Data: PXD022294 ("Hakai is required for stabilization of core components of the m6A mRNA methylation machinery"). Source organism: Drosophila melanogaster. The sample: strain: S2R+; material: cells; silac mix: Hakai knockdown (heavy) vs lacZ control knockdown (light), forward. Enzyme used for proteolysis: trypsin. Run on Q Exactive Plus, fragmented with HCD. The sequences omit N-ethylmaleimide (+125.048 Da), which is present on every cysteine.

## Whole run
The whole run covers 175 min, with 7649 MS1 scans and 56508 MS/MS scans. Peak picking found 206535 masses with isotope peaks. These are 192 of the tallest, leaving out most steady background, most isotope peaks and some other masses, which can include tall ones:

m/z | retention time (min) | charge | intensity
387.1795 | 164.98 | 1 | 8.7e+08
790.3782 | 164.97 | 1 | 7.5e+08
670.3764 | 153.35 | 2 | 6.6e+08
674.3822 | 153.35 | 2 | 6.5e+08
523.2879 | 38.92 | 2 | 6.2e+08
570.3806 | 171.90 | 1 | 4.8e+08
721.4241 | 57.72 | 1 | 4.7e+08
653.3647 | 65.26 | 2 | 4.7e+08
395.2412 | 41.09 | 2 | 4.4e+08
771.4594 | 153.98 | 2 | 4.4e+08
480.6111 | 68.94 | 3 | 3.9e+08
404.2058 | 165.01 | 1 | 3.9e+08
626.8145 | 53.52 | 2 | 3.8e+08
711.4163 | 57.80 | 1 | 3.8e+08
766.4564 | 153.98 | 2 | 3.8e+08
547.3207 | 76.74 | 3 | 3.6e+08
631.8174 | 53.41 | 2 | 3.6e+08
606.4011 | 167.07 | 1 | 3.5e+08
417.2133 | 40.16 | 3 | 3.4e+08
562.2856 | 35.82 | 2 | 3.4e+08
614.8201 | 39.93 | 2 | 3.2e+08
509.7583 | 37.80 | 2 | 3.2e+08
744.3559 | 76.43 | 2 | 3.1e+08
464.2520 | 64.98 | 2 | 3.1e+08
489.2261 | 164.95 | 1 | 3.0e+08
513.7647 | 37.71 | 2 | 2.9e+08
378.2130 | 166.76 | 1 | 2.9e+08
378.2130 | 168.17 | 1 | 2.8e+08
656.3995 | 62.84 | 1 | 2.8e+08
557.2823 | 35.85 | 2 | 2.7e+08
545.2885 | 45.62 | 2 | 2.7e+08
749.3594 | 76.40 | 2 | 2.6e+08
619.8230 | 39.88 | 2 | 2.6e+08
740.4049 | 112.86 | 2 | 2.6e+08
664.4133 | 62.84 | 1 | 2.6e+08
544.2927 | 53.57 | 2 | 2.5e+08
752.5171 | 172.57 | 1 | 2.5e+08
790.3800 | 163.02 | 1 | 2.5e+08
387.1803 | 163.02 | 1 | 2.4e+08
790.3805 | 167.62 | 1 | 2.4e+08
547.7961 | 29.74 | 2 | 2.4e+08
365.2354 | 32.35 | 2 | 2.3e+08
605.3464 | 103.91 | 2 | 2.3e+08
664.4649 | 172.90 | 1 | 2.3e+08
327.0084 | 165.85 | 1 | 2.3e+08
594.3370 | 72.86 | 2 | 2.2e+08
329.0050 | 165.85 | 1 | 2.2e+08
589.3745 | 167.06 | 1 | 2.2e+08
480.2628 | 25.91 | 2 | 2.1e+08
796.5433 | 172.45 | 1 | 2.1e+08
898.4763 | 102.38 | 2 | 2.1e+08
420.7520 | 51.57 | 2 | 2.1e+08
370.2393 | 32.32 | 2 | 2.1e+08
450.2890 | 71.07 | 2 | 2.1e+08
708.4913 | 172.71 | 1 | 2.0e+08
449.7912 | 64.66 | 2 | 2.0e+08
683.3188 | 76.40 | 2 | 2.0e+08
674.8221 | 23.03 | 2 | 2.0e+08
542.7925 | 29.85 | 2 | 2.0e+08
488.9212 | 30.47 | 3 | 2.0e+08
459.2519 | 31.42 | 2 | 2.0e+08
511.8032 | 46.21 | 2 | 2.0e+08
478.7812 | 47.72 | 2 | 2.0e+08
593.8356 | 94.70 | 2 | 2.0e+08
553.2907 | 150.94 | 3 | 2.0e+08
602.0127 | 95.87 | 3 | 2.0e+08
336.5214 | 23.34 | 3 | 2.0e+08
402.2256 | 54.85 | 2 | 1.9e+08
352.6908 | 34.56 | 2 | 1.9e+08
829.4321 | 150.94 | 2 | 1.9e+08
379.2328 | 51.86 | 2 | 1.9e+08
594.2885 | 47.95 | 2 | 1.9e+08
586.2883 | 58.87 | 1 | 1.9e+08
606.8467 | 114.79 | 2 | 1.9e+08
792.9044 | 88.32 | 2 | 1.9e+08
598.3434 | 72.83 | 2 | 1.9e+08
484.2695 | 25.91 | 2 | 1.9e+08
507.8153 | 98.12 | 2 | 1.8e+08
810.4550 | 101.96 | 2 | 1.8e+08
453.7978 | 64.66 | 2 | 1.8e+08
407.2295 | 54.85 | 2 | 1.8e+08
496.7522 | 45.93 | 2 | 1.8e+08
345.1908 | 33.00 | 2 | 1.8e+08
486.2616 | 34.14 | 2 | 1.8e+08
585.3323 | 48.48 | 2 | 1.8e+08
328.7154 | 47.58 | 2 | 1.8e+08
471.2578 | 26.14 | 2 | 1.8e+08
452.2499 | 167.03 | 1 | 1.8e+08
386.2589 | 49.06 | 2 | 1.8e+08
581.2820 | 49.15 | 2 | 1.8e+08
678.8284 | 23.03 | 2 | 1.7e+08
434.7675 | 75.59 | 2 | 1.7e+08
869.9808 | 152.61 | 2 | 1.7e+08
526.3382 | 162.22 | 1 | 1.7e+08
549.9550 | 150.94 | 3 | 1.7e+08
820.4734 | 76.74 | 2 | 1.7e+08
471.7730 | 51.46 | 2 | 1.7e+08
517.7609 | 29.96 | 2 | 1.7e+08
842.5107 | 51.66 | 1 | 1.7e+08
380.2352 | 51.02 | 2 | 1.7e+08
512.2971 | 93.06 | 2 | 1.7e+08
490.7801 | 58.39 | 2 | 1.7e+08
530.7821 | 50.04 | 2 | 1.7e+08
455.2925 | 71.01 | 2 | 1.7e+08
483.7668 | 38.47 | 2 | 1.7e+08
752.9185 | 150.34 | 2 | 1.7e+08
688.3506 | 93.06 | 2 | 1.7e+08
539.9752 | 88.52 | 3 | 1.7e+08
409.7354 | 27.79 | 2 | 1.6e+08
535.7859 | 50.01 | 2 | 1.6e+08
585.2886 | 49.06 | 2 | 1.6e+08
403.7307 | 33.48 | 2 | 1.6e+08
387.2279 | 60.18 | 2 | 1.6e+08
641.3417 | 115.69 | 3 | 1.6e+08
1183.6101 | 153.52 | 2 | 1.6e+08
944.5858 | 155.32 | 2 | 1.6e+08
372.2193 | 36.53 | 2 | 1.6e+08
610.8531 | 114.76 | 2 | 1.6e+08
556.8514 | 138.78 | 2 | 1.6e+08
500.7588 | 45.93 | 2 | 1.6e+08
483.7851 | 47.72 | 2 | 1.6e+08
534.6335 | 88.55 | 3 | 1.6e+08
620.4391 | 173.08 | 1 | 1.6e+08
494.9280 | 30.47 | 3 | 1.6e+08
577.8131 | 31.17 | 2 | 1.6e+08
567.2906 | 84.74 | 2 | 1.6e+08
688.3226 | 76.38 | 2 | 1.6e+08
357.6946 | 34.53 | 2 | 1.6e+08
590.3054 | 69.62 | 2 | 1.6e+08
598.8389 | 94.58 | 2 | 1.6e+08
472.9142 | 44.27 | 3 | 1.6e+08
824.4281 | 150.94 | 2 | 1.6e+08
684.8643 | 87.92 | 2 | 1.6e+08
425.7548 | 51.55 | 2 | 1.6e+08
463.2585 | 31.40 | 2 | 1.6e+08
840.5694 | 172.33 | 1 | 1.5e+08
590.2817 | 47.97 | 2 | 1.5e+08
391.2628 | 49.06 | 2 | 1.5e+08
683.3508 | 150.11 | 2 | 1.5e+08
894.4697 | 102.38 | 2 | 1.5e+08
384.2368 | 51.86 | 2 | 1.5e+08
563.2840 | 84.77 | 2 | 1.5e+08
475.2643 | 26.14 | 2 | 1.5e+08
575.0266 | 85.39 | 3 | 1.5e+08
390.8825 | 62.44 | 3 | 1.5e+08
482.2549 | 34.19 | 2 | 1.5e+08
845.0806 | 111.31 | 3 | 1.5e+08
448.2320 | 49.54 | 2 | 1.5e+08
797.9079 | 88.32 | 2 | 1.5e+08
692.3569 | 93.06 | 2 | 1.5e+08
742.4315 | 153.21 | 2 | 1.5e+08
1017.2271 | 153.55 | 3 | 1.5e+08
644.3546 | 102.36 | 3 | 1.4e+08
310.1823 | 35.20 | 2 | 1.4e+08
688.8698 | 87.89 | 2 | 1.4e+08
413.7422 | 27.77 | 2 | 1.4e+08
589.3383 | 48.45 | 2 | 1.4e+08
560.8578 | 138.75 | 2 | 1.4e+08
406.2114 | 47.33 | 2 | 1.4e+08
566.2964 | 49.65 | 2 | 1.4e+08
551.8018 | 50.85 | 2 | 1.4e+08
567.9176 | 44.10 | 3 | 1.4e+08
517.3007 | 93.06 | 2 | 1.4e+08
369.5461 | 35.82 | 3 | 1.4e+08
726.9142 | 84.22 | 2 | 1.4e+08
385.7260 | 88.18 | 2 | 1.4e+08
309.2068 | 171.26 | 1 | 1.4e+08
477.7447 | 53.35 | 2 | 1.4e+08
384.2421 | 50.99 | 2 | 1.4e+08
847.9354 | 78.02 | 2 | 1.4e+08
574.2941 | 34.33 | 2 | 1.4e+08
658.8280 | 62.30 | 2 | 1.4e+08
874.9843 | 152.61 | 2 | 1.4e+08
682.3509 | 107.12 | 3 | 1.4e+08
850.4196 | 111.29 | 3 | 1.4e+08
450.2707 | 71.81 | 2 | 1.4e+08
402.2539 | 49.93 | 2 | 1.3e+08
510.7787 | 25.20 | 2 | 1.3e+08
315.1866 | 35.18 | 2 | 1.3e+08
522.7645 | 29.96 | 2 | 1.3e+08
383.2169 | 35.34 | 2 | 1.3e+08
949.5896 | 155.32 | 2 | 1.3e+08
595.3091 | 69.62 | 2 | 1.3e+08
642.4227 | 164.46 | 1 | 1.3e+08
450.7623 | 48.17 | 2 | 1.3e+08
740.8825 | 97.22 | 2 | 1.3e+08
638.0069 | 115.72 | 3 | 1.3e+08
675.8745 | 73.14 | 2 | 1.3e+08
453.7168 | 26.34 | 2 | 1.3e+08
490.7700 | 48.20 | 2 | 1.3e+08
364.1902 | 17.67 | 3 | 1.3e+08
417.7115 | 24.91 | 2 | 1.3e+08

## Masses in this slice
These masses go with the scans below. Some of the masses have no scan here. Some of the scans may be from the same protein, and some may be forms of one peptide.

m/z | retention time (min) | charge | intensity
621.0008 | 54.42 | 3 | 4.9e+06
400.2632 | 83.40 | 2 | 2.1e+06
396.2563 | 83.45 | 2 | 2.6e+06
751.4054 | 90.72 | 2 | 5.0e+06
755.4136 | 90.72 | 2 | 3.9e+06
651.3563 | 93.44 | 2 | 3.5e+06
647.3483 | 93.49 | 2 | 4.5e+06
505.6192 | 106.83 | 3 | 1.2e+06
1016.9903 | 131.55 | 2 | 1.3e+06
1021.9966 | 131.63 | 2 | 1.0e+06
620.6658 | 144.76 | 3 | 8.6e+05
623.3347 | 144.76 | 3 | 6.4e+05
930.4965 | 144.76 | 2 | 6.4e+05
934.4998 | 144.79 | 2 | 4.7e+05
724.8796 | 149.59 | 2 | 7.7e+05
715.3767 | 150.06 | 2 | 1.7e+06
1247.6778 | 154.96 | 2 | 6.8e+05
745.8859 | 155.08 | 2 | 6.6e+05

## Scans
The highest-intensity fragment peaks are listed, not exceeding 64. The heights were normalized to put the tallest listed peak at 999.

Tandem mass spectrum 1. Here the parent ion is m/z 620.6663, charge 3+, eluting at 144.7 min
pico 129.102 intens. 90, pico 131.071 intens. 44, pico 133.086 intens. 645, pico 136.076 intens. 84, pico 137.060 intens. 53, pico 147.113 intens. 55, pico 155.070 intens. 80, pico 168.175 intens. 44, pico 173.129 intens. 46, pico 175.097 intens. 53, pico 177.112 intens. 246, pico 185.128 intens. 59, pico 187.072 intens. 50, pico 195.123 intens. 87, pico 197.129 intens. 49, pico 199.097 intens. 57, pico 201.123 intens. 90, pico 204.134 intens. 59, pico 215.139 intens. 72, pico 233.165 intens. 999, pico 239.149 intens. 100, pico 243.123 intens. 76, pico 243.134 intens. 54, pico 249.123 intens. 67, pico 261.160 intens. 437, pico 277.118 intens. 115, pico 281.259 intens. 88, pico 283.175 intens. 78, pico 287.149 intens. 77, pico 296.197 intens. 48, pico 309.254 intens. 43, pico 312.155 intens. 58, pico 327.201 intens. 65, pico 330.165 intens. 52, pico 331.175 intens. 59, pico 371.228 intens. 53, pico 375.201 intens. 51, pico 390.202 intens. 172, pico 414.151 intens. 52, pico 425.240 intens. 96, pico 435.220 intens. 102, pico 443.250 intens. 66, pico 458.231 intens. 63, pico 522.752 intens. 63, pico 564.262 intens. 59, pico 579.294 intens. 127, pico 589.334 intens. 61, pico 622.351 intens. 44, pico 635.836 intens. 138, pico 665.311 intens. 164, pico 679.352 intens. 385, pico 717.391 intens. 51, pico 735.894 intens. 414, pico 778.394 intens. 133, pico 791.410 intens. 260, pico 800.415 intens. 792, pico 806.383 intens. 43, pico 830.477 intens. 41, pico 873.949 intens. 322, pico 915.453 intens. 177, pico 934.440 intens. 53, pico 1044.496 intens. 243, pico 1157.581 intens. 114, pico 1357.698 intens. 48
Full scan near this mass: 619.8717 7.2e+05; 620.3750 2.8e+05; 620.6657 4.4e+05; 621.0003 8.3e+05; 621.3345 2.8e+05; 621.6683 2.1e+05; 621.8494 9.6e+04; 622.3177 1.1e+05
What it could be:
#1 LFELSLIEHLTESGSGK	0.99
Protein: Probable Ufm1-specific protease 2 (Ufsp2, Q9VUR0)
Fragment matches: 129.10: y1-H2O; 147.11: y1; 173.13: int LS-CO; 197.13: int LT-H2O; 201.12: int LS; 204.13: y2; 215.14: int LT; 233.17: a2; 243.13: int EL; 249.12: int FE-CO; 261.16: b2; 277.12: int FE; 312.16: int ELS-H2O; 330.17: int ELS; 390.20: b3; 435.22: y5; 443.25: int ELSL; 458.23: y9++; 522.75: y10++; 564.26: y6; 579.29: y11++; 589.33: b10-H2O++; 635.84: y12++; 665.31: y7; 679.35: y13++; 735.89: y14++; 778.39: y8; 791.41: y15-H2O++; 800.42: y15++; 873.95: y16++; 915.45: y9; 1044.50: y10; 1157.58: y11; 1357.70: y13

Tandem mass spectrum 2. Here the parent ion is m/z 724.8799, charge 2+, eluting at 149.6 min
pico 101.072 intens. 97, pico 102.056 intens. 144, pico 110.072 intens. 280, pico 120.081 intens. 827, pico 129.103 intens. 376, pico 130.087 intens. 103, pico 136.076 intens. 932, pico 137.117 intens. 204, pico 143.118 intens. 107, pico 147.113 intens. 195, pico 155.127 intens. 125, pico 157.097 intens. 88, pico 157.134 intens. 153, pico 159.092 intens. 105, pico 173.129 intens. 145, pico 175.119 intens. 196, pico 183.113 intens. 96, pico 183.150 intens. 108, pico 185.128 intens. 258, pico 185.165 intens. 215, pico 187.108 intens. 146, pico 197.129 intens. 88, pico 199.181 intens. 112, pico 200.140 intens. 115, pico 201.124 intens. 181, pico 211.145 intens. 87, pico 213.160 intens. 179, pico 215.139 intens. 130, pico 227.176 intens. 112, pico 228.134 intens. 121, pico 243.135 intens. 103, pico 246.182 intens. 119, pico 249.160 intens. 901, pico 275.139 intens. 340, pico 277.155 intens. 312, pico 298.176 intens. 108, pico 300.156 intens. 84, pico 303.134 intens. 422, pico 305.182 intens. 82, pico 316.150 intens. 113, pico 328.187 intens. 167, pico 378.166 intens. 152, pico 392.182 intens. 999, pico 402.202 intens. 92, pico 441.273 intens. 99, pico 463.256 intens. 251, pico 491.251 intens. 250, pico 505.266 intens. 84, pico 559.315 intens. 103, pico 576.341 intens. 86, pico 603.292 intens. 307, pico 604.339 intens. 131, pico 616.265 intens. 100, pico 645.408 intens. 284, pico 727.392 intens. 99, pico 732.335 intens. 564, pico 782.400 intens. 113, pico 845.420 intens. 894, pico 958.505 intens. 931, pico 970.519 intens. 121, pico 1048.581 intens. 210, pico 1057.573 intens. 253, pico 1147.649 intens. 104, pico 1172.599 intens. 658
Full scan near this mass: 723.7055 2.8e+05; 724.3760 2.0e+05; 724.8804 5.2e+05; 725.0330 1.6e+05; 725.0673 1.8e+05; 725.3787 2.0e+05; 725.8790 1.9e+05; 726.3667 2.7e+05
What it could be:
#1 LYDVLIESICR	0.99
Protein: Probable Ufm1-specific protease 2 (Ufsp2, Q9VUR0)
Fragment matches: 102.06: Imm-E; 136.08: Imm-Y; 173.13: int SI-CO; 175.12: y1; 183.11: int SI-H2O; 185.17: int VL-CO; 199.18: int LI-CO; 201.12: int SI; 213.16: int VL; 215.14: int IE-CO; 227.18: int LI; 243.14: int IE; 249.16: a2; 277.16: b2; 328.19: int DVL; 378.17: int YDV; 392.18: b3; 441.27: int DVLI; 463.26: a4; 491.25: b4; 576.34: a5; 603.29: y4; 604.34: b5; 732.34: y5; 845.42: y6; 958.51: y7; 1057.57: y8; 1172.60: y9

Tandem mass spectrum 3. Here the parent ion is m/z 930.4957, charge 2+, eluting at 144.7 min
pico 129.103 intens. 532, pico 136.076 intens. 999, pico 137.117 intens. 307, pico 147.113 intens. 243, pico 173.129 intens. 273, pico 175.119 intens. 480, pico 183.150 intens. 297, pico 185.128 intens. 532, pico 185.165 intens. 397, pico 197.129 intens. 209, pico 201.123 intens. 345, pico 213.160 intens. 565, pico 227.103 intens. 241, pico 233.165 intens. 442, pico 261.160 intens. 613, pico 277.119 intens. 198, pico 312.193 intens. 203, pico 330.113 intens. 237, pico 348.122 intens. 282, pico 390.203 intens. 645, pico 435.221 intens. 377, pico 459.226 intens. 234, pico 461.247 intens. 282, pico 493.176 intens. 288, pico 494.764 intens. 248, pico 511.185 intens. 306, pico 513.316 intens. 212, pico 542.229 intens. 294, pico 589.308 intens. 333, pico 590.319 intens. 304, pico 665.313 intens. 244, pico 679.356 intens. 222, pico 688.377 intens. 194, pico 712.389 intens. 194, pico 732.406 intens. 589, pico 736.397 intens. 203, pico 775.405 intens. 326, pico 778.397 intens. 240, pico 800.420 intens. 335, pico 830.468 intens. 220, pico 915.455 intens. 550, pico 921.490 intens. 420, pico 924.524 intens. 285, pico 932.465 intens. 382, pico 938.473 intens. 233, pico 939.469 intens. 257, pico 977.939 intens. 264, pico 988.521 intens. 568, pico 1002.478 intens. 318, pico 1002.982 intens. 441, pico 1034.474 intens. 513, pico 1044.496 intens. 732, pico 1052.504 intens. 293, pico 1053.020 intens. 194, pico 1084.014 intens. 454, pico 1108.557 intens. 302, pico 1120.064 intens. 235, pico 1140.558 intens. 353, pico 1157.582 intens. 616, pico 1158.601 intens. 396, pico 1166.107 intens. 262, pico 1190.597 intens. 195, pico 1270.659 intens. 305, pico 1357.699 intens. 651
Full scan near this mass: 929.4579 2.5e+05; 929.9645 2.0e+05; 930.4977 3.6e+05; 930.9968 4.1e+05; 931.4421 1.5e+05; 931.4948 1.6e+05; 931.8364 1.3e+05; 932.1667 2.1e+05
Same neutral mass as scan 1, at another charge and at about the same time. Recurring here: scan 1's y7, y8, y9, y10, y11, y13, y13++ and y15++.
What it could be:
#1 LFELSLIEHLTESGSGK	0.99
Protein: Probable Ufm1-specific protease 2 (Ufsp2, Q9VUR0)
Fragment matches: 129.10: y1-H2O; 147.11: y1; 233.17: a2; 261.16: b2; 390.20: b3; 435.22: y5; 590.32: b5; 665.31: y7; 679.36: y13++; 778.40: y8; 800.42: y15++; 915.46: y9; 921.49: prec-H2O++; 1044.50: y10; 1140.56: y11-NH3; 1157.58: y11; 1270.66: y12; 1357.70: y13

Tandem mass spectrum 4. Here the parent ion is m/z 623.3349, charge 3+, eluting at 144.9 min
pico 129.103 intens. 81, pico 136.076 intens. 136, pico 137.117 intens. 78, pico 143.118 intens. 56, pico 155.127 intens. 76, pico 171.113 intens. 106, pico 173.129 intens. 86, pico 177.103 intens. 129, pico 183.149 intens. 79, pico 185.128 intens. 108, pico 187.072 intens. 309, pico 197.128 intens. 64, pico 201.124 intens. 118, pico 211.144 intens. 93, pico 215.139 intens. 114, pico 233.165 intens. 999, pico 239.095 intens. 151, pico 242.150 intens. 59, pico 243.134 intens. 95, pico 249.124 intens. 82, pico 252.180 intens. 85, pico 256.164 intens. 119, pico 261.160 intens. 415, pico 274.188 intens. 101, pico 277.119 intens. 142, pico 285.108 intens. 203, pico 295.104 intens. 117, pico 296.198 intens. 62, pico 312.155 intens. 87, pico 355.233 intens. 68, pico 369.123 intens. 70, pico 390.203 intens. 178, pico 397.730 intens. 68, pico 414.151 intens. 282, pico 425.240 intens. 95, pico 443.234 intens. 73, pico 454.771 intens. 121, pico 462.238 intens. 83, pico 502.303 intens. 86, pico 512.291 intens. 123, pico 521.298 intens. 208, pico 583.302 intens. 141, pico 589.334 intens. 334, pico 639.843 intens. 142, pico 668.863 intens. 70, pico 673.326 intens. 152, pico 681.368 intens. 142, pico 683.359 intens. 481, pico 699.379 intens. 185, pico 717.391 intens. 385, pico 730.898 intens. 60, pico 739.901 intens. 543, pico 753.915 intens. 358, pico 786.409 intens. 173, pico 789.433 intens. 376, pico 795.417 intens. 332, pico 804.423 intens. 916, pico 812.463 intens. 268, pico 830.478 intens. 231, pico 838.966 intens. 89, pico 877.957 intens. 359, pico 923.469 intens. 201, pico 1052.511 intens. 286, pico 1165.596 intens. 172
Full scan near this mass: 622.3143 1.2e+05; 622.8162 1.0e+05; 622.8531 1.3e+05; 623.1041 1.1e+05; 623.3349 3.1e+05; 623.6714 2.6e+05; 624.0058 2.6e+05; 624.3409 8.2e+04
Against scan 1, the neutral mass is about 8.01 Da heavier. The peaks in common include that scan's b2 and b3. Shifted by that mass, divided by the ion's charge: scan 1's y5 to 443.23, y7 to 673.33, y8 to 786.41, y9 to 923.47, y9++ to 462.24.
What it could be:
#1 LFELSLIEHLTESGSGK(+8.01)	0.99
Protein: Probable Ufm1-specific protease 2 (Ufsp2, Q9VUR0)
Fragment matches: 137.12: y1-H2O; 155.13: y1; 173.13: int LS-CO; 197.13: int LT-H2O; 201.12: int LS; 215.14: int LT; 233.17: a2; 243.13: int EL; 249.12: int FE-CO; 261.16: b2; 277.12: int FE; 390.20: b3; 443.23: y5; 462.24: y9++; 583.30: y11++; 589.33: b10-H2O++; 639.84: y12++; 673.33: y7; 683.36: y13++; 730.90: y14-H2O++; 739.90: y14++; 786.41: y8; 795.42: y15-H2O++; 804.42: y15++; 877.96: y16++; 923.47: y9; 1052.51: y10; 1165.60: y11

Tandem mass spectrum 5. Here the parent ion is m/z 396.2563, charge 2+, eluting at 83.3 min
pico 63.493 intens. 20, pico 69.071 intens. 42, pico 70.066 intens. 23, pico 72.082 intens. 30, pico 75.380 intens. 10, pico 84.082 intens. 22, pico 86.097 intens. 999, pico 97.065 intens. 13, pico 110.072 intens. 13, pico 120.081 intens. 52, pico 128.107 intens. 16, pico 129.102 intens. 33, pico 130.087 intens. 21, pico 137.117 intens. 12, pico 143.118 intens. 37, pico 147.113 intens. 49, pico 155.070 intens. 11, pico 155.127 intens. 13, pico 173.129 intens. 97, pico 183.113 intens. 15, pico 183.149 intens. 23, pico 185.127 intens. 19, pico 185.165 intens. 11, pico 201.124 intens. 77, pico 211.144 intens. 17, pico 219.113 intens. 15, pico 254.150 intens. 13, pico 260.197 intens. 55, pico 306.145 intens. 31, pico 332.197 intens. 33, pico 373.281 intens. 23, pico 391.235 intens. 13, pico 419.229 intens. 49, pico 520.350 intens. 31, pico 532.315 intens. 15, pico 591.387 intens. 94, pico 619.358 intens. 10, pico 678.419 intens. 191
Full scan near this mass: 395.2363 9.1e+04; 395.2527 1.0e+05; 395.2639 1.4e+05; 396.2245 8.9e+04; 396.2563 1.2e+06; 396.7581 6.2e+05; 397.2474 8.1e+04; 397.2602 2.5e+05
What it could be:
#1 ISAFLLK	0.95
Protein: Probable Ufm1-specific protease 2 (Ufsp2, Q9VUR0)
Fragment matches: 84.08: Imm-K-NH3; 86.10: Imm-L/I; 120.08: Imm-F; 129.10: y1-H2O; 130.09: y1-NH3; 147.11: y1; 173.13: a2; 183.11: b2-H2O; 201.12: b2; 219.11: int AF; 254.15: b3-H2O; 260.20: y2; 306.15: int SAF; 332.20: int AFL; 373.28: y3; 391.24: a4; 419.23: b4; 520.35: y4; 532.32: b5; 591.39: y5; 678.42: y6

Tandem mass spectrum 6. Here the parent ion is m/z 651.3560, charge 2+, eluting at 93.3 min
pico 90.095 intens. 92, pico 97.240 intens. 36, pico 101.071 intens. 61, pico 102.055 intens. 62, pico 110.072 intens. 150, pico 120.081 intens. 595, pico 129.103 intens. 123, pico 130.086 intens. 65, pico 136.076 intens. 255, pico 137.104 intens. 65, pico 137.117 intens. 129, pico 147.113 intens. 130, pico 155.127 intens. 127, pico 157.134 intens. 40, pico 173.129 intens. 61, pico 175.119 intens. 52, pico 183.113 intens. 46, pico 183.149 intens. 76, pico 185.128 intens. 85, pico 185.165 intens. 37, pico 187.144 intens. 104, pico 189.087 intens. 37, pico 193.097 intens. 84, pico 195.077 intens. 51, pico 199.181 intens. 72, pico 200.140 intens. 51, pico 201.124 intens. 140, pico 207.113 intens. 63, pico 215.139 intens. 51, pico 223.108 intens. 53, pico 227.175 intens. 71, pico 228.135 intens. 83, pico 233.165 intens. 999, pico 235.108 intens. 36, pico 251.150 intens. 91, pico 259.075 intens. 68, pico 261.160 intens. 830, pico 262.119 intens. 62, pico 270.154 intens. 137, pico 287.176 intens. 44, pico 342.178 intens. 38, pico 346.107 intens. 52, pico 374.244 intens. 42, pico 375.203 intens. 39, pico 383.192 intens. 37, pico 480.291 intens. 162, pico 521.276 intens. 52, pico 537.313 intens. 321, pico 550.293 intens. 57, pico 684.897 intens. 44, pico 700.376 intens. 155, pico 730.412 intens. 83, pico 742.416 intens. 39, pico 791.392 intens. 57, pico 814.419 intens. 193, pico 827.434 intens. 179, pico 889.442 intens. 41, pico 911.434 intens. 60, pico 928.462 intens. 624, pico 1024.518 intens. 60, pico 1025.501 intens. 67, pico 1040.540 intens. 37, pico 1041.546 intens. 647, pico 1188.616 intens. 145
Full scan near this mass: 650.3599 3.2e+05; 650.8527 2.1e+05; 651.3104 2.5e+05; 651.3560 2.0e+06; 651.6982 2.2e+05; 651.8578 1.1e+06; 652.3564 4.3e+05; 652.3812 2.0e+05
What it could be:
#1 IFINNYGPLDK(+8.01)	0.99
Protein: Probable Ufm1-specific protease 2 (Ufsp2, Q9VUR0)
Fragment matches: 120.08: Imm-F; 136.08: Imm-Y; 137.12: y1-H2O; 155.13: y1; 200.14: int IN-CO; 228.14: int IN; 233.17: a2; 261.16: b2; 270.15: y2; 342.18: y6-NH3++; 374.24: b3; 375.20: int FIN; 383.19: int GPLD; 480.29: y4; 521.28: y9++; 537.31: y5; 700.38: y6; 814.42: y7; 911.43: y8-NH3; 928.46: y8; 1024.52: y9-NH3; 1041.55: y9; 1188.62: y10

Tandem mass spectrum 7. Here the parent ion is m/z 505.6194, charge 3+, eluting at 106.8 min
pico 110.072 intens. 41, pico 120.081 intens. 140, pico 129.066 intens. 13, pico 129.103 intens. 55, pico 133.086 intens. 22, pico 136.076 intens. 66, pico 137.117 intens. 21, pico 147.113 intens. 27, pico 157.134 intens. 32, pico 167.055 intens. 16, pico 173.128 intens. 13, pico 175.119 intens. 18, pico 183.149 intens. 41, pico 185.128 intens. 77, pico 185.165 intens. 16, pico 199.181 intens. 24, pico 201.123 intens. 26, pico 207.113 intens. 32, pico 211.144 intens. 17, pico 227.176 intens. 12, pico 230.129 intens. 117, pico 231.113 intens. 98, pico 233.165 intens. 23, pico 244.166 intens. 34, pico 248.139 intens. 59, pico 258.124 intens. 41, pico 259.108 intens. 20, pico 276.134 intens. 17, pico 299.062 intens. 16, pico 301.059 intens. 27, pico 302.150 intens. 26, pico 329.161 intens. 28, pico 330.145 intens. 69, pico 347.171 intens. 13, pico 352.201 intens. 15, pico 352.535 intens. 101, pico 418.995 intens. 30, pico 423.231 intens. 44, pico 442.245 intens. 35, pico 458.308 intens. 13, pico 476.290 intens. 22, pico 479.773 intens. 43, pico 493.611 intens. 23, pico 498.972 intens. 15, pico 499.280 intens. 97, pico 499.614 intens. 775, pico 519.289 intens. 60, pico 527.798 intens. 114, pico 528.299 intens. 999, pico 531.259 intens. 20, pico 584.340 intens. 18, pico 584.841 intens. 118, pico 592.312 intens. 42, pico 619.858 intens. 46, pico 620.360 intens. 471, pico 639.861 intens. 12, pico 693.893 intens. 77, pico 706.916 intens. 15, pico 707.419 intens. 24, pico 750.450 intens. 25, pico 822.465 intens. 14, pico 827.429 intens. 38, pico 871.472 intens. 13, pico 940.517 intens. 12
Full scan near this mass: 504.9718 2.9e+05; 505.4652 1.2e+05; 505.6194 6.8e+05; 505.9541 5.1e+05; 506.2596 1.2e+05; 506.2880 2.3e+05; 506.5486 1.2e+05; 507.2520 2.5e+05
What it could be:
#1 QFALPISR(+10.01)PYFR(+10.01)	0.99
Protein: Probable Ufm1-specific protease 2 (Ufsp2, Q9VUR0)
Fragment matches: 120.08: Imm-F; 136.08: Imm-Y; 173.13: int IS-CO; 183.15: int LP-CO; 185.13: y1; 201.12: int IS; 211.14: int LP; 248.14: a2; 258.12: b2-H2O; 259.11: b2-NH3; 276.13: b2; 329.16: b3-H2O; 330.15: b3-NH3; 347.17: b3; 423.23: y6++; 442.25: b4-H2O; 479.77: y7++; 499.61: prec-H2O+++; 519.29: y8-H2O++; 528.30: y8++; 584.84: y9++; 592.31: y4; 620.36: y10++; 693.89: y11++

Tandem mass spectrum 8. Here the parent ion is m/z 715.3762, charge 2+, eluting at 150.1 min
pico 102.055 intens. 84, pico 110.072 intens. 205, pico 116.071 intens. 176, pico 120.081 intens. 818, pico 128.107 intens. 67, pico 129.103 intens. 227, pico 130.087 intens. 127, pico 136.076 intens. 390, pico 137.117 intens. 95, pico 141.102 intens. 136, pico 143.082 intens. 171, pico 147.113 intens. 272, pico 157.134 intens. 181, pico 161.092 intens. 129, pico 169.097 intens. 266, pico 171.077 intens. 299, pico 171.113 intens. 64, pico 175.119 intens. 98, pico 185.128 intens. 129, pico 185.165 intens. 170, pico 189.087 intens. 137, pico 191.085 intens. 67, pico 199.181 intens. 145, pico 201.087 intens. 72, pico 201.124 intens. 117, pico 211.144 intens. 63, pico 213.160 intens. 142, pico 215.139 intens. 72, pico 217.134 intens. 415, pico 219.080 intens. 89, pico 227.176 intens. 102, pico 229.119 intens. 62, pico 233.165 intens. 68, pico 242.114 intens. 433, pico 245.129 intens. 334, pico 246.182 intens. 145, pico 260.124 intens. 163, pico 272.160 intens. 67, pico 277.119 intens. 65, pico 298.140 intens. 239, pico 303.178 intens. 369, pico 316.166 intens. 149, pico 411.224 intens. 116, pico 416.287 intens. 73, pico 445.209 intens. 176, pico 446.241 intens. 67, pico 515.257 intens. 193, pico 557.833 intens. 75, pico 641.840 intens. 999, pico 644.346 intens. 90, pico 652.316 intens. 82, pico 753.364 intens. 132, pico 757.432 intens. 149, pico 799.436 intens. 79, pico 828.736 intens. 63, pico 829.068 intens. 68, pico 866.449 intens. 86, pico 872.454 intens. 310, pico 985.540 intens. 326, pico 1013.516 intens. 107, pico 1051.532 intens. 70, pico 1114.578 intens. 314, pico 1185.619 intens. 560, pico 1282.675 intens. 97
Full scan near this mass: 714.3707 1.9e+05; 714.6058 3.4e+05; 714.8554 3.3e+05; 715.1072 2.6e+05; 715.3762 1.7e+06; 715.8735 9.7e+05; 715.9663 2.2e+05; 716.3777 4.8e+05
What it could be:
#1 FPAELDLCGLVK	0.99
Protein: Probable Ufm1-specific protease 2 (Ufsp2, Q9VUR0)
Fragment matches: 102.06: Imm-E; 120.08: Imm-F; 129.10: y1-H2O; 130.09: y1-NH3; 141.10: int PA-CO; 147.11: y1; 169.10: int PA; 171.11: int GL; 185.17: int LV-CO; 201.09: int AE; 201.12: int LD-CO; 213.16: int LV; 217.13: a2; 229.12: int LD; 245.13: b2; 246.18: y2; 298.14: int PAE; 316.17: b3; 411.22: int PAEL; 416.29: y4; 445.21: b4; 641.84: y11++; 644.35: y5; 757.43: y6; 872.45: y7; 985.54: y8; 1114.58: y9; 1185.62: y10; 1282.68: y11

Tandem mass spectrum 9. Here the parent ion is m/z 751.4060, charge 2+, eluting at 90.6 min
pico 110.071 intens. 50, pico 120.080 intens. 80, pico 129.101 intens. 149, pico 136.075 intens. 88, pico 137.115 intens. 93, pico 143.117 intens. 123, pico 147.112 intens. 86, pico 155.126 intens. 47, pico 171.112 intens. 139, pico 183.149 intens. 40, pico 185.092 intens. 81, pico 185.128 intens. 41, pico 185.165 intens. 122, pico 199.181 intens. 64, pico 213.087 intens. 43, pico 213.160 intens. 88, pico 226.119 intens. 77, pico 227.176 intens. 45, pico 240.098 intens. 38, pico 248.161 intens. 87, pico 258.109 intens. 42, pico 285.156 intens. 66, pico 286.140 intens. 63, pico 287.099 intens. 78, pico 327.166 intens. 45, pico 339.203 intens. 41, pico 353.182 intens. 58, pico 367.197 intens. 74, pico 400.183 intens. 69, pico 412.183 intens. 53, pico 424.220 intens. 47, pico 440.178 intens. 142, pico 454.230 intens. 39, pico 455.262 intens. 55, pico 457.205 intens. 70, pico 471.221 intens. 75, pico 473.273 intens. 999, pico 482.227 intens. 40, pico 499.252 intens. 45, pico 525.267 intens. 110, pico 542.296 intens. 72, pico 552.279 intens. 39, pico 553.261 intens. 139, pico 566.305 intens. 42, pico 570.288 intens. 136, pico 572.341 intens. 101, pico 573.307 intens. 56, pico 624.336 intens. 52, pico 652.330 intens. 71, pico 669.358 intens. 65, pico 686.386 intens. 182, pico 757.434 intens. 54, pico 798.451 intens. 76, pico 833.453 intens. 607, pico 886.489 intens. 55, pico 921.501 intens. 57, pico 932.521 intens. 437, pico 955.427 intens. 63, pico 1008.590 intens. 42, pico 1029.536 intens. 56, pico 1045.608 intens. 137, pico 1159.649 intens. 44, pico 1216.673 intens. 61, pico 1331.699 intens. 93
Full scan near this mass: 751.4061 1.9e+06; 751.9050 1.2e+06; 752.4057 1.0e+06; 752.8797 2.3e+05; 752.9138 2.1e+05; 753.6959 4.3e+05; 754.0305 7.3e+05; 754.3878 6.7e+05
What it could be:
#1 VADGNLVFNVPQTK	0.99
Protein: Probable Ufm1-specific protease 2 (Ufsp2, Q9VUR0)
Fragment matches: 120.08: Imm-F; 129.10: y1-H2O; 143.12: a2; 147.11: y1; 171.11: b2; 185.17: int LV-CO; 213.16: int LV; 226.12: int PQ; 248.16: y2; 285.16: int GNL; 286.14: b3; 287.10: int DGN; 327.17: int PQT; 400.18: int DGNL; 440.18: b5-NH3; 455.26: y4-H2O; 457.21: b5; 473.27: y4; 542.30: a6; 552.28: b6-H2O; 553.26: b6-NH3; 570.29: b6; 572.34: y5; 652.33: b7-NH3; 669.36: b7; 686.39: y6; 833.45: y7; 932.52: y8; 1029.54: b10; 1045.61: y9; 1159.65: y10; 1216.67: y11; 1331.70: y12

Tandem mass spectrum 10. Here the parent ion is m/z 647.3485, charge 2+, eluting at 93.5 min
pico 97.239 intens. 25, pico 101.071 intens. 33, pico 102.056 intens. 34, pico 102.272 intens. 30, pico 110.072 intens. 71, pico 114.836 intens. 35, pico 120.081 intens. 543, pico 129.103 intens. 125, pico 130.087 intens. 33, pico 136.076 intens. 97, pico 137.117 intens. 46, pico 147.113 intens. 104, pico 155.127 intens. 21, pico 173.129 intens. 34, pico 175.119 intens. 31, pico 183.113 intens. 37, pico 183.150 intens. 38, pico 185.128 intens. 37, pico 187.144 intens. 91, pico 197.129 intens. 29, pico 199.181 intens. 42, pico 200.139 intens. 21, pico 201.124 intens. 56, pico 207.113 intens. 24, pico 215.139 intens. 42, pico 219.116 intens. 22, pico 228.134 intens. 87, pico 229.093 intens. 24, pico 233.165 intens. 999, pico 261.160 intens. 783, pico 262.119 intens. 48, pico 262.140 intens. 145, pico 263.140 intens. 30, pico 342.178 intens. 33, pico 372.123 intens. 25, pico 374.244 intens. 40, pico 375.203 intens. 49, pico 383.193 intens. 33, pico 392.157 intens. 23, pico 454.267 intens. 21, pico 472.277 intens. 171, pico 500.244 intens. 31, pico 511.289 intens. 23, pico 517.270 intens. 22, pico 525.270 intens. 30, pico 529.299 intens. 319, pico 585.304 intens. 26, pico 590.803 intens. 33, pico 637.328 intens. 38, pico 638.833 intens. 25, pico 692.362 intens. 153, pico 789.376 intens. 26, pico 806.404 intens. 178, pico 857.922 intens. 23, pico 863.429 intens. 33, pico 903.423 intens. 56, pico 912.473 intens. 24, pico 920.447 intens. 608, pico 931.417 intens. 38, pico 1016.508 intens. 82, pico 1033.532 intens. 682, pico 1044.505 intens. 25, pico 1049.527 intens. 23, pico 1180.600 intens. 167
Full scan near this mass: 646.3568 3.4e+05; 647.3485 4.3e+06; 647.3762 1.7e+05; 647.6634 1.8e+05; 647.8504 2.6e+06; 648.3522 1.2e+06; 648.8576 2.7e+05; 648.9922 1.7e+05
Compared with scan 6, this peptide measures about 8.02 Da lighter. Recurring here: that scan's b2 and b3. Moved by the same mass: that scan's y1 to 147.11, y2 to 262.14, y4 to 472.28, y5 to 529.30, y6 to 692.36.
What it could be:
#1 IFINNYGPLDK	0.99
Protein: Probable Ufm1-specific protease 2 (Ufsp2, Q9VUR0)
Fragment matches: 120.08: Imm-F; 129.10: y1-H2O; 130.09: y1-NH3; 136.08: Imm-Y; 147.11: y1; 200.14: int IN-CO; 228.13: int IN; 229.09: int NN; 233.17: a2; 261.16: b2; 262.14: y2; 342.18: int INN; 374.24: b3; 375.20: int FIN; 383.19: int GPLD; 392.16: int NNY; 454.27: y4-H2O; 472.28: y4; 511.29: y5-H2O; 517.27: y9++; 529.30: y5; 585.30: b5-NH3; 590.80: y10++; 638.83: prec-NH3++; 692.36: y6; 789.38: y7-NH3; 806.40: y7; 903.42: y8-NH3; 920.45: y8; 1016.51: y9-NH3; 1033.53: y9; 1180.60: y10

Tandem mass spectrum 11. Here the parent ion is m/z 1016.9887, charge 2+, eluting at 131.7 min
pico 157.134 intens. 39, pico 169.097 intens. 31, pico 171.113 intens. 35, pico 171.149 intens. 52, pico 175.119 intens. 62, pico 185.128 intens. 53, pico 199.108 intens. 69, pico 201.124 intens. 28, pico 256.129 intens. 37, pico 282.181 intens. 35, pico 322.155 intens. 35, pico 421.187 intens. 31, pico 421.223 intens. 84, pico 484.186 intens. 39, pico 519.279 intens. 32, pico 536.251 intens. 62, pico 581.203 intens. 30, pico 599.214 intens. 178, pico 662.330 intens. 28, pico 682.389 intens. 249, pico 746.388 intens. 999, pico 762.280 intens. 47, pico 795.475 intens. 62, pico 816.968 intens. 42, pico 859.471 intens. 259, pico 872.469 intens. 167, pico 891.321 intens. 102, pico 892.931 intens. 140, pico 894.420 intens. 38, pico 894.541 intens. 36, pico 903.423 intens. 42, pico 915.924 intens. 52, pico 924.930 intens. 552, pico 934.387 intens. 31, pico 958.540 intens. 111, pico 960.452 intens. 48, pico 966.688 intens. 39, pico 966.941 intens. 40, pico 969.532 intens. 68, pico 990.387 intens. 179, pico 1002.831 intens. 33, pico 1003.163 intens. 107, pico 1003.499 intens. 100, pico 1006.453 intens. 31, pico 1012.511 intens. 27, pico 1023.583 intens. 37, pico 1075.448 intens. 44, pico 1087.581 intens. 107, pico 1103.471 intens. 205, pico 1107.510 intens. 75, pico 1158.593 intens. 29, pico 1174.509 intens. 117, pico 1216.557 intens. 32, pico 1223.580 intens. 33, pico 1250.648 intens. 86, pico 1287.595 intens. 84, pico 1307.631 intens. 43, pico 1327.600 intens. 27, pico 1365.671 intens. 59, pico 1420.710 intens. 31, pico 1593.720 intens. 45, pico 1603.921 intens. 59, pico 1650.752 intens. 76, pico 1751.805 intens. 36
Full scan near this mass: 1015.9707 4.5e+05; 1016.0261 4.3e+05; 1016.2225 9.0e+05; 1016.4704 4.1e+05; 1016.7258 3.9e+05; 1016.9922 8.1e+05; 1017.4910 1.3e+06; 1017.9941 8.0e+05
What it could be:
#1 LAPTGCDYEVIPIDVM(+15.99)R	0.99
Protein: Probable Ufm1-specific protease 2 (Ufsp2, Q9VUR0)
Fragment matches: 157.13: a2; 169.10: int AP; 171.11: int PT-CO; 175.12: y1; 185.13: b2; 199.11: int PT; 256.13: int PTG; 282.18: b3; 322.16: y2; 421.22: y3; 484.19: int PTGC; 536.25: y4; 599.21: int PTGCD; 682.39: y6-CH4SO; 746.39: y6; 762.28: int PTGCDY; 795.48: y7-CH4SO; 859.47: y7; 892.93: y15-CH4SO++; 894.54: y8-CH4SO; 915.92: y15-H2O++; 924.93: y15++; 958.54: y8; 960.45: y16++; 1023.58: y9-CH4SO; 1075.45: b9; 1087.58: y9; 1174.51: b10; 1250.65: y10; 1287.60: b11; 1365.67: y11; 1593.72: y12; 1650.75: y13; 1751.81: y14

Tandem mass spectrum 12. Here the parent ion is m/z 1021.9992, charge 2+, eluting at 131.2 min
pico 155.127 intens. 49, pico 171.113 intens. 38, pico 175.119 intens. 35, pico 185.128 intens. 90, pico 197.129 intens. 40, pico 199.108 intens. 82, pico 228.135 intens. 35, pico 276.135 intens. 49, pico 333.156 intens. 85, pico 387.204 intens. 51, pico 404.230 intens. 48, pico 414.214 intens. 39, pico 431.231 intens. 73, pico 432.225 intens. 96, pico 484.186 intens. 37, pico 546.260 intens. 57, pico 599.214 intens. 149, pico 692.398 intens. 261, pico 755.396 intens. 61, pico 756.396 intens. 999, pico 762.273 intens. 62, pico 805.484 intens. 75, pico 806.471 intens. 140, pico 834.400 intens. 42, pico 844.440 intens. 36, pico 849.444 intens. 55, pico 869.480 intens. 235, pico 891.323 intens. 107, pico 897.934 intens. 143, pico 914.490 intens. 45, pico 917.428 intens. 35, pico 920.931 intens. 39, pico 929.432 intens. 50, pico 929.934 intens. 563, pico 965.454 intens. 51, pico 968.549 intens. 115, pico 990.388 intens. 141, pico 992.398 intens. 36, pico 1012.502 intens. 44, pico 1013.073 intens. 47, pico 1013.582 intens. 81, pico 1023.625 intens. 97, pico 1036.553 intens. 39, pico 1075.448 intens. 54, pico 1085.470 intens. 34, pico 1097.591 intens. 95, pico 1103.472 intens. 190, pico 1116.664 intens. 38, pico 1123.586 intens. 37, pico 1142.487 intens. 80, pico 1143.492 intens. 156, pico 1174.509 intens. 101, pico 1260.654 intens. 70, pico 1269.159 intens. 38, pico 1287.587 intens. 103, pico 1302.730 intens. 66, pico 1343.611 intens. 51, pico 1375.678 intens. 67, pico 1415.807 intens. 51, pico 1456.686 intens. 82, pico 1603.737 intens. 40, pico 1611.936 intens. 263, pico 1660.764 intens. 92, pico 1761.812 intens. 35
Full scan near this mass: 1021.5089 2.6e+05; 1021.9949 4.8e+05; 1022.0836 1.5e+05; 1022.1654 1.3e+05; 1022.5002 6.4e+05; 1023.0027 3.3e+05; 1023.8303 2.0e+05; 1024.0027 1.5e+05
Compared with scan 11, this peptide measures about 10.02 Da heavier. Recurring here: scan 11's b2, b9, b10 and b11. Moved by the same mass: scan 11's y4 to 546.26, y6 to 756.40, y7 to 869.48, y8 to 968.55, y9 to 1097.59.
What it could be:
#1 LAPTGCDYEVIPIDVM(+15.99)R(+10.01)	0.99
Protein: Probable Ufm1-specific protease 2 (Ufsp2, Q9VUR0)
Fragment matches: 171.11: int PT-CO; 185.13: b2; 199.11: int PT; 431.23: y3; 484.19: int PTGC; 546.26: y4; 599.21: int PTGCD; 692.40: y6-CH4SO; 756.40: y6; 762.27: int PTGCDY; 805.48: y7-CH4SO; 869.48: y7; 897.93: y15-CH4SO++; 920.93: y15-H2O++; 929.93: y15++; 965.45: y16++; 968.55: y8; 1075.45: b9; 1097.59: y9; 1174.51: b10; 1260.65: y10; 1287.59: b11; 1375.68: y11; 1603.74: y12; 1660.76: y13; 1761.81: y14

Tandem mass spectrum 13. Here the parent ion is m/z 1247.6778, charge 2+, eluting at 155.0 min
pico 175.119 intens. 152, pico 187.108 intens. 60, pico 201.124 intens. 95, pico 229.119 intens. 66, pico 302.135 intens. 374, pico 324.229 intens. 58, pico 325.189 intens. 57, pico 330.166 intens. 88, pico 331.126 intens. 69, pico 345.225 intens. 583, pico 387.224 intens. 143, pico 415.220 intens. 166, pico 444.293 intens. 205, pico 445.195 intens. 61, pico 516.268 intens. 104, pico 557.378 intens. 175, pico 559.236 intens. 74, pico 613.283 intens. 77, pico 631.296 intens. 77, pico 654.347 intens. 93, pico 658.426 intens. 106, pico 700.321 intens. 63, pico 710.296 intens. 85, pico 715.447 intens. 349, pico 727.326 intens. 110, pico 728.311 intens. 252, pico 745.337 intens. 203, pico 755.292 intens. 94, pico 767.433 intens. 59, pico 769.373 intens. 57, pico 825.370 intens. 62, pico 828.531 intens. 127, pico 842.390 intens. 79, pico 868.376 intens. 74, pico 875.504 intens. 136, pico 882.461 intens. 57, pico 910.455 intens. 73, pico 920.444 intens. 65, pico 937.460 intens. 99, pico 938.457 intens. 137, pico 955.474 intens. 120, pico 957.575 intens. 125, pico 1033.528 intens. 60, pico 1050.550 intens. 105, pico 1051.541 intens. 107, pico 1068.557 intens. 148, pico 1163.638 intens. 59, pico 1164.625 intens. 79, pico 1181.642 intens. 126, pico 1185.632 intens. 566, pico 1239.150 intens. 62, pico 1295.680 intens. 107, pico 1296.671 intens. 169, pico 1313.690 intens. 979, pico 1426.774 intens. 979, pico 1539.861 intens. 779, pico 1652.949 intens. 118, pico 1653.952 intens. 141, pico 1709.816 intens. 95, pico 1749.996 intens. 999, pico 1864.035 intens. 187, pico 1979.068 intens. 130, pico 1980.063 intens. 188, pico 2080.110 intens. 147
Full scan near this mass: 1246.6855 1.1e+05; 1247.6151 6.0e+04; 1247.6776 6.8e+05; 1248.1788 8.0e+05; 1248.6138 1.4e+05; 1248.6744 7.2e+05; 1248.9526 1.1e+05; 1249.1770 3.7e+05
What it could be:
#1 SVDITDNPILLQCELGTLVGLR	0.90
Protein: Probable Ufm1-specific protease 2 (Ufsp2, Q9VUR0)
Fragment matches: 175.12: y1; 187.11: b2; 201.12: int DI-CO; 229.12: int DI; 302.14: b3; 324.23: int PIL; 325.19: int NPI; 330.17: int DIT; 331.13: int TDN; 345.23: y3; 387.22: a4; 415.22: b4; 444.29: y4; 445.20: int DITD; 516.27: b5; 557.38: y5; 613.28: b6-H2O; 631.30: b6; 658.43: y6; 715.45: y7; 727.33: b7-H2O; 728.31: b7-NH3; 745.34: b7; 825.37: b8-NH3; 828.53: y8; 842.39: b8; 875.50: y15++; 937.46: b9-H2O; 955.47: b9; 957.58: y9; 1050.55: b10-H2O; 1051.54: b10-NH3; 1068.56: b10; 1163.64: b11-H2O; 1164.63: b11-NH3; 1181.64: b11; 1185.63: y10; 1239.15: prec-NH3++; 1295.68: y11-H2O; 1296.67: y11-NH3; 1313.69: y11; 1426.77: y12; 1539.86: y13; 1652.95: y14; 1653.95: y14 M+1; 1750.00: y15; 1864.04: y16; 1979.07: y17; 1980.06: y17 M+1; 2080.11: y18

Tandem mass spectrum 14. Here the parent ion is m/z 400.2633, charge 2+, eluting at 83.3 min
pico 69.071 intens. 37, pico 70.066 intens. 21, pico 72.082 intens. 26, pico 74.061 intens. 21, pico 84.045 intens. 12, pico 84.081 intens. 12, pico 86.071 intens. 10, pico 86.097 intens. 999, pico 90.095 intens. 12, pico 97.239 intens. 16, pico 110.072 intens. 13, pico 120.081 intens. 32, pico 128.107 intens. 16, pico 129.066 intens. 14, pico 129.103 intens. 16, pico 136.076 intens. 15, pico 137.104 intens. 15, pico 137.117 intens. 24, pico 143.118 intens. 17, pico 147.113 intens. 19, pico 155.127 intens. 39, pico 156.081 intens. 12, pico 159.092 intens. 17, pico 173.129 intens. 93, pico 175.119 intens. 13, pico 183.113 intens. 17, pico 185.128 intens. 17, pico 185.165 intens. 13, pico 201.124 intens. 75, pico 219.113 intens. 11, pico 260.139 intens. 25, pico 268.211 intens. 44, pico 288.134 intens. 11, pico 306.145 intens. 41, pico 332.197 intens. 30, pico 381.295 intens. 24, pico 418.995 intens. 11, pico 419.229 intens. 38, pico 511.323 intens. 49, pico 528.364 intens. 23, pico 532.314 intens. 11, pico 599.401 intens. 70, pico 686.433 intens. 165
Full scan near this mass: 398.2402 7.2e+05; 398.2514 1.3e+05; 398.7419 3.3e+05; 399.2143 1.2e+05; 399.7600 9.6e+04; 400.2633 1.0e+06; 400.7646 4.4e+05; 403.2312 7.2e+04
Compared with scan 5, the neutral mass is about 8.01 Da heavier. The peaks in common include that scan's b2, b4 and b5. Moved by the same mass: scan 5's y1 to 155.13, y2 to 268.21, y3 to 381.30, y4 to 528.36, y5 to 599.40.
What it could be:
#1 ISAFLLK(+8.01)	0.99
Protein: Probable Ufm1-specific protease 2 (Ufsp2, Q9VUR0)
Fragment matches: 86.10: Imm-L/I; 120.08: Imm-F; 137.12: y1-H2O; 155.13: y1; 173.13: a2; 183.11: b2-H2O; 201.12: b2; 219.11: int AF; 268.21: y2; 288.13: int SAF-H2O; 306.15: int SAF; 332.20: int AFL; 381.30: y3; 419.23: b4; 528.36: y4; 532.31: b5; 599.40: y5; 686.43: y6

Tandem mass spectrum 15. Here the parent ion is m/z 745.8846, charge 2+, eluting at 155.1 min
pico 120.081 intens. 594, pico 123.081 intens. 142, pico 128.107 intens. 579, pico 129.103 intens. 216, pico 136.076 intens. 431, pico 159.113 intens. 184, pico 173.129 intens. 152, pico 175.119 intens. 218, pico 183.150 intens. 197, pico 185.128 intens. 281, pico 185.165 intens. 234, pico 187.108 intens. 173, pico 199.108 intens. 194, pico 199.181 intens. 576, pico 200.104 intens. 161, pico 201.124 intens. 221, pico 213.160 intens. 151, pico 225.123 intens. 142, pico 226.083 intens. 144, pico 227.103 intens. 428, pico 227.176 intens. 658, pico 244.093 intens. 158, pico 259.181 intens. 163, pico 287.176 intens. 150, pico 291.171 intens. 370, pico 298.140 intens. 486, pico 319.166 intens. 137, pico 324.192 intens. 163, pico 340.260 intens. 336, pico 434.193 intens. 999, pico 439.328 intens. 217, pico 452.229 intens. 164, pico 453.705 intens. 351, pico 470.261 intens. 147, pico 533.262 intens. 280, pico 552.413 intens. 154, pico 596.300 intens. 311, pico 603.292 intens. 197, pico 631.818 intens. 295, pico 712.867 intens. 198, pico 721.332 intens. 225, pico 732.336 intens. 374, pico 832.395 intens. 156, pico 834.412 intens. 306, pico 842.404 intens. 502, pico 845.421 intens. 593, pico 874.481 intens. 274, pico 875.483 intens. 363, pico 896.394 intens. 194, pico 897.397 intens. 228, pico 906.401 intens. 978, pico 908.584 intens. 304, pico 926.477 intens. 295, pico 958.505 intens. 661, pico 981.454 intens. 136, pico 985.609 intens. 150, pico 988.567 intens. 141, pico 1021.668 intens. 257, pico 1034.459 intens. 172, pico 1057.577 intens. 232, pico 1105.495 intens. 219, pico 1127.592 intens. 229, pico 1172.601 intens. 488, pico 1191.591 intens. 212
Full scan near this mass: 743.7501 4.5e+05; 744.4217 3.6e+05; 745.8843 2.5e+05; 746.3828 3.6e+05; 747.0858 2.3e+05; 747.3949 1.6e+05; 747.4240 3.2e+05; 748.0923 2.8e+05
Relative to scan 2, the neutral mass is about 42.01 Da heavier. The peaks in common include scan 2's y1, y4, y5, y6, y7, y8 and y9. Shifted by that mass: that scan's b2 to 319.17, b3 to 434.19, b4 to 533.26.
What it could be:
#1 (+42.01)-LYDVLIESICR	0.75
#2 something else	0.25
Protein: Probable Ufm1-specific protease 2 (Ufsp2, Q9VUR0), if the peptide is right
Fragment matches: 128.11: a1; 136.08: Imm-Y; 175.12: y1; 291.17: a2; 319.17: b2; 434.19: b3; 533.26: b4; 603.29: y4; 732.34: y5; 845.42: y6; 958.51: y7; 1057.58: y8; 1172.60: y9

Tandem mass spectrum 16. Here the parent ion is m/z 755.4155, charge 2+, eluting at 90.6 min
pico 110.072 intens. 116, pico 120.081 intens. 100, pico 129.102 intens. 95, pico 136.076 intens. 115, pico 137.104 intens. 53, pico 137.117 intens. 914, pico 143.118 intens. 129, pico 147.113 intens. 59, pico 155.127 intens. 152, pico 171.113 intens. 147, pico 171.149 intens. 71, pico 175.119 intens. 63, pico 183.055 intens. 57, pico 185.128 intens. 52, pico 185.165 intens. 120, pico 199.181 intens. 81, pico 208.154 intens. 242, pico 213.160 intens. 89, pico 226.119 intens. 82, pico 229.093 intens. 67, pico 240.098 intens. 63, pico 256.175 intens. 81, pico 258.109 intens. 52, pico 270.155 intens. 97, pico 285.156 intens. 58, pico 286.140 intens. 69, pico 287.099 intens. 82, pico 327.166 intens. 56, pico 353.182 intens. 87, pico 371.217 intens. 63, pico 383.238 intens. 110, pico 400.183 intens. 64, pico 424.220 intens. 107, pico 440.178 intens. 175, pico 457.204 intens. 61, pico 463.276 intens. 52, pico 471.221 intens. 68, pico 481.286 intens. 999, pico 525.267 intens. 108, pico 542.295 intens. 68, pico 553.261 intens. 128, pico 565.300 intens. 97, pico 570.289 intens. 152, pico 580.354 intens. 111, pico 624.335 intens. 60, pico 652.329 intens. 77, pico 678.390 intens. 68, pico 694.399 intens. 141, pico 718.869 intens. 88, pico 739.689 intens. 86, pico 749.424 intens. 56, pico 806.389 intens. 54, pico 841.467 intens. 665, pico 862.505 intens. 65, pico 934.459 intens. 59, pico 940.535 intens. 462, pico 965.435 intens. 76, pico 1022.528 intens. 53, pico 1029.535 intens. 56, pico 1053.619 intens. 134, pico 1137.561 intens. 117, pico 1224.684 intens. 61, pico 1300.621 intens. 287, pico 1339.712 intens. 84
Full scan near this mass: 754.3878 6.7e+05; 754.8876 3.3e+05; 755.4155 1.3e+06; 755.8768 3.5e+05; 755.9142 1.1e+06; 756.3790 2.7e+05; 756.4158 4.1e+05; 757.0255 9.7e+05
Relative to scan 9, this peptide measures about 8.02 Da heavier. Recurring here: scan 9's b2, b3, b5, b6 and b10. Moved by the same mass: that scan's y1 to 155.13, y2 to 256.18, y4 to 481.29, y5 to 580.35, y6 to 694.40.
What it could be:
#1 VADGNLVFNVPQTK(+8.01)	0.99
Protein: Probable Ufm1-specific protease 2 (Ufsp2, Q9VUR0)
Fragment matches: 120.08: Imm-F; 137.12: y1-H2O; 143.12: a2; 155.13: y1; 171.11: b2; 185.17: int LV-CO; 213.16: int LV; 226.12: int PQ; 256.18: y2; 285.16: int GNL; 286.14: b3; 287.10: int DGN; 327.17: int PQT; 400.18: int DGNL; 440.18: b5-NH3; 457.20: b5; 463.28: y4-H2O; 481.29: y4; 542.30: a6; 553.26: b6-NH3; 570.29: b6; 580.35: y5; 652.33: b7-NH3; 694.40: y6; 841.47: y7; 940.54: y8; 1029.54: b10; 1053.62: y9; 1224.68: y11; 1339.71: y12

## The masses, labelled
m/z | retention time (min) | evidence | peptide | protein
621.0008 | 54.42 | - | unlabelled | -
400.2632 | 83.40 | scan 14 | ISAFLLK(+8.01) | Ufsp2
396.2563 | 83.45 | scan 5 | ISAFLLK | Ufsp2
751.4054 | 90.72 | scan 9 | VADGNLVFNVPQTK | Ufsp2
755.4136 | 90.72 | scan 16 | VADGNLVFNVPQTK(+8.01) | Ufsp2
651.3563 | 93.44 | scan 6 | IFINNYGPLDK(+8.01) | Ufsp2
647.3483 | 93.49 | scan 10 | IFINNYGPLDK | Ufsp2
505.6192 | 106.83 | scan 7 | QFALPISR(+10.01)PYFR(+10.01) | Ufsp2
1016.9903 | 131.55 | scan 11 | LAPTGCDYEVIPIDVM(+15.99)R | Ufsp2
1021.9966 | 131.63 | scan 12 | LAPTGCDYEVIPIDVM(+15.99)R(+10.01) | Ufsp2
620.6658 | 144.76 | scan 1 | LFELSLIEHLTESGSGK | Ufsp2
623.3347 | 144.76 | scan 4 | LFELSLIEHLTESGSGK(+8.01) | Ufsp2
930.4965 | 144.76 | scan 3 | LFELSLIEHLTESGSGK | Ufsp2
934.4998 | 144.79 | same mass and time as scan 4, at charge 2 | LFELSLIEHLTESGSGK(+8.01) | Ufsp2
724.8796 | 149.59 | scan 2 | LYDVLIESICR | Ufsp2
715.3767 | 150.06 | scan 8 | FPAELDLCGLVK | Ufsp2
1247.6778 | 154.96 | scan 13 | SVDITDNPILLQCELGTLVGLR | Ufsp2
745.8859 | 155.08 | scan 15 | (+42.01)-LYDVLIESICR (uncertain) | Ufsp2, if the peptide is right

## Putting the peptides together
- Scans 1, 2, 3, 4, 5, 6, 7, 8, 9, 10, 11, 12, 13, 14 and 16: 9 peptides of Probable Ufm1-specific protease 2 (Ufsp2, Q9VUR0). These scans cover residues 7-13, 59-70, 87-108, 165-189, 231-247, 296-306, 310-326 and 369-380 of its 607 residues. Scan 15 may belong here too.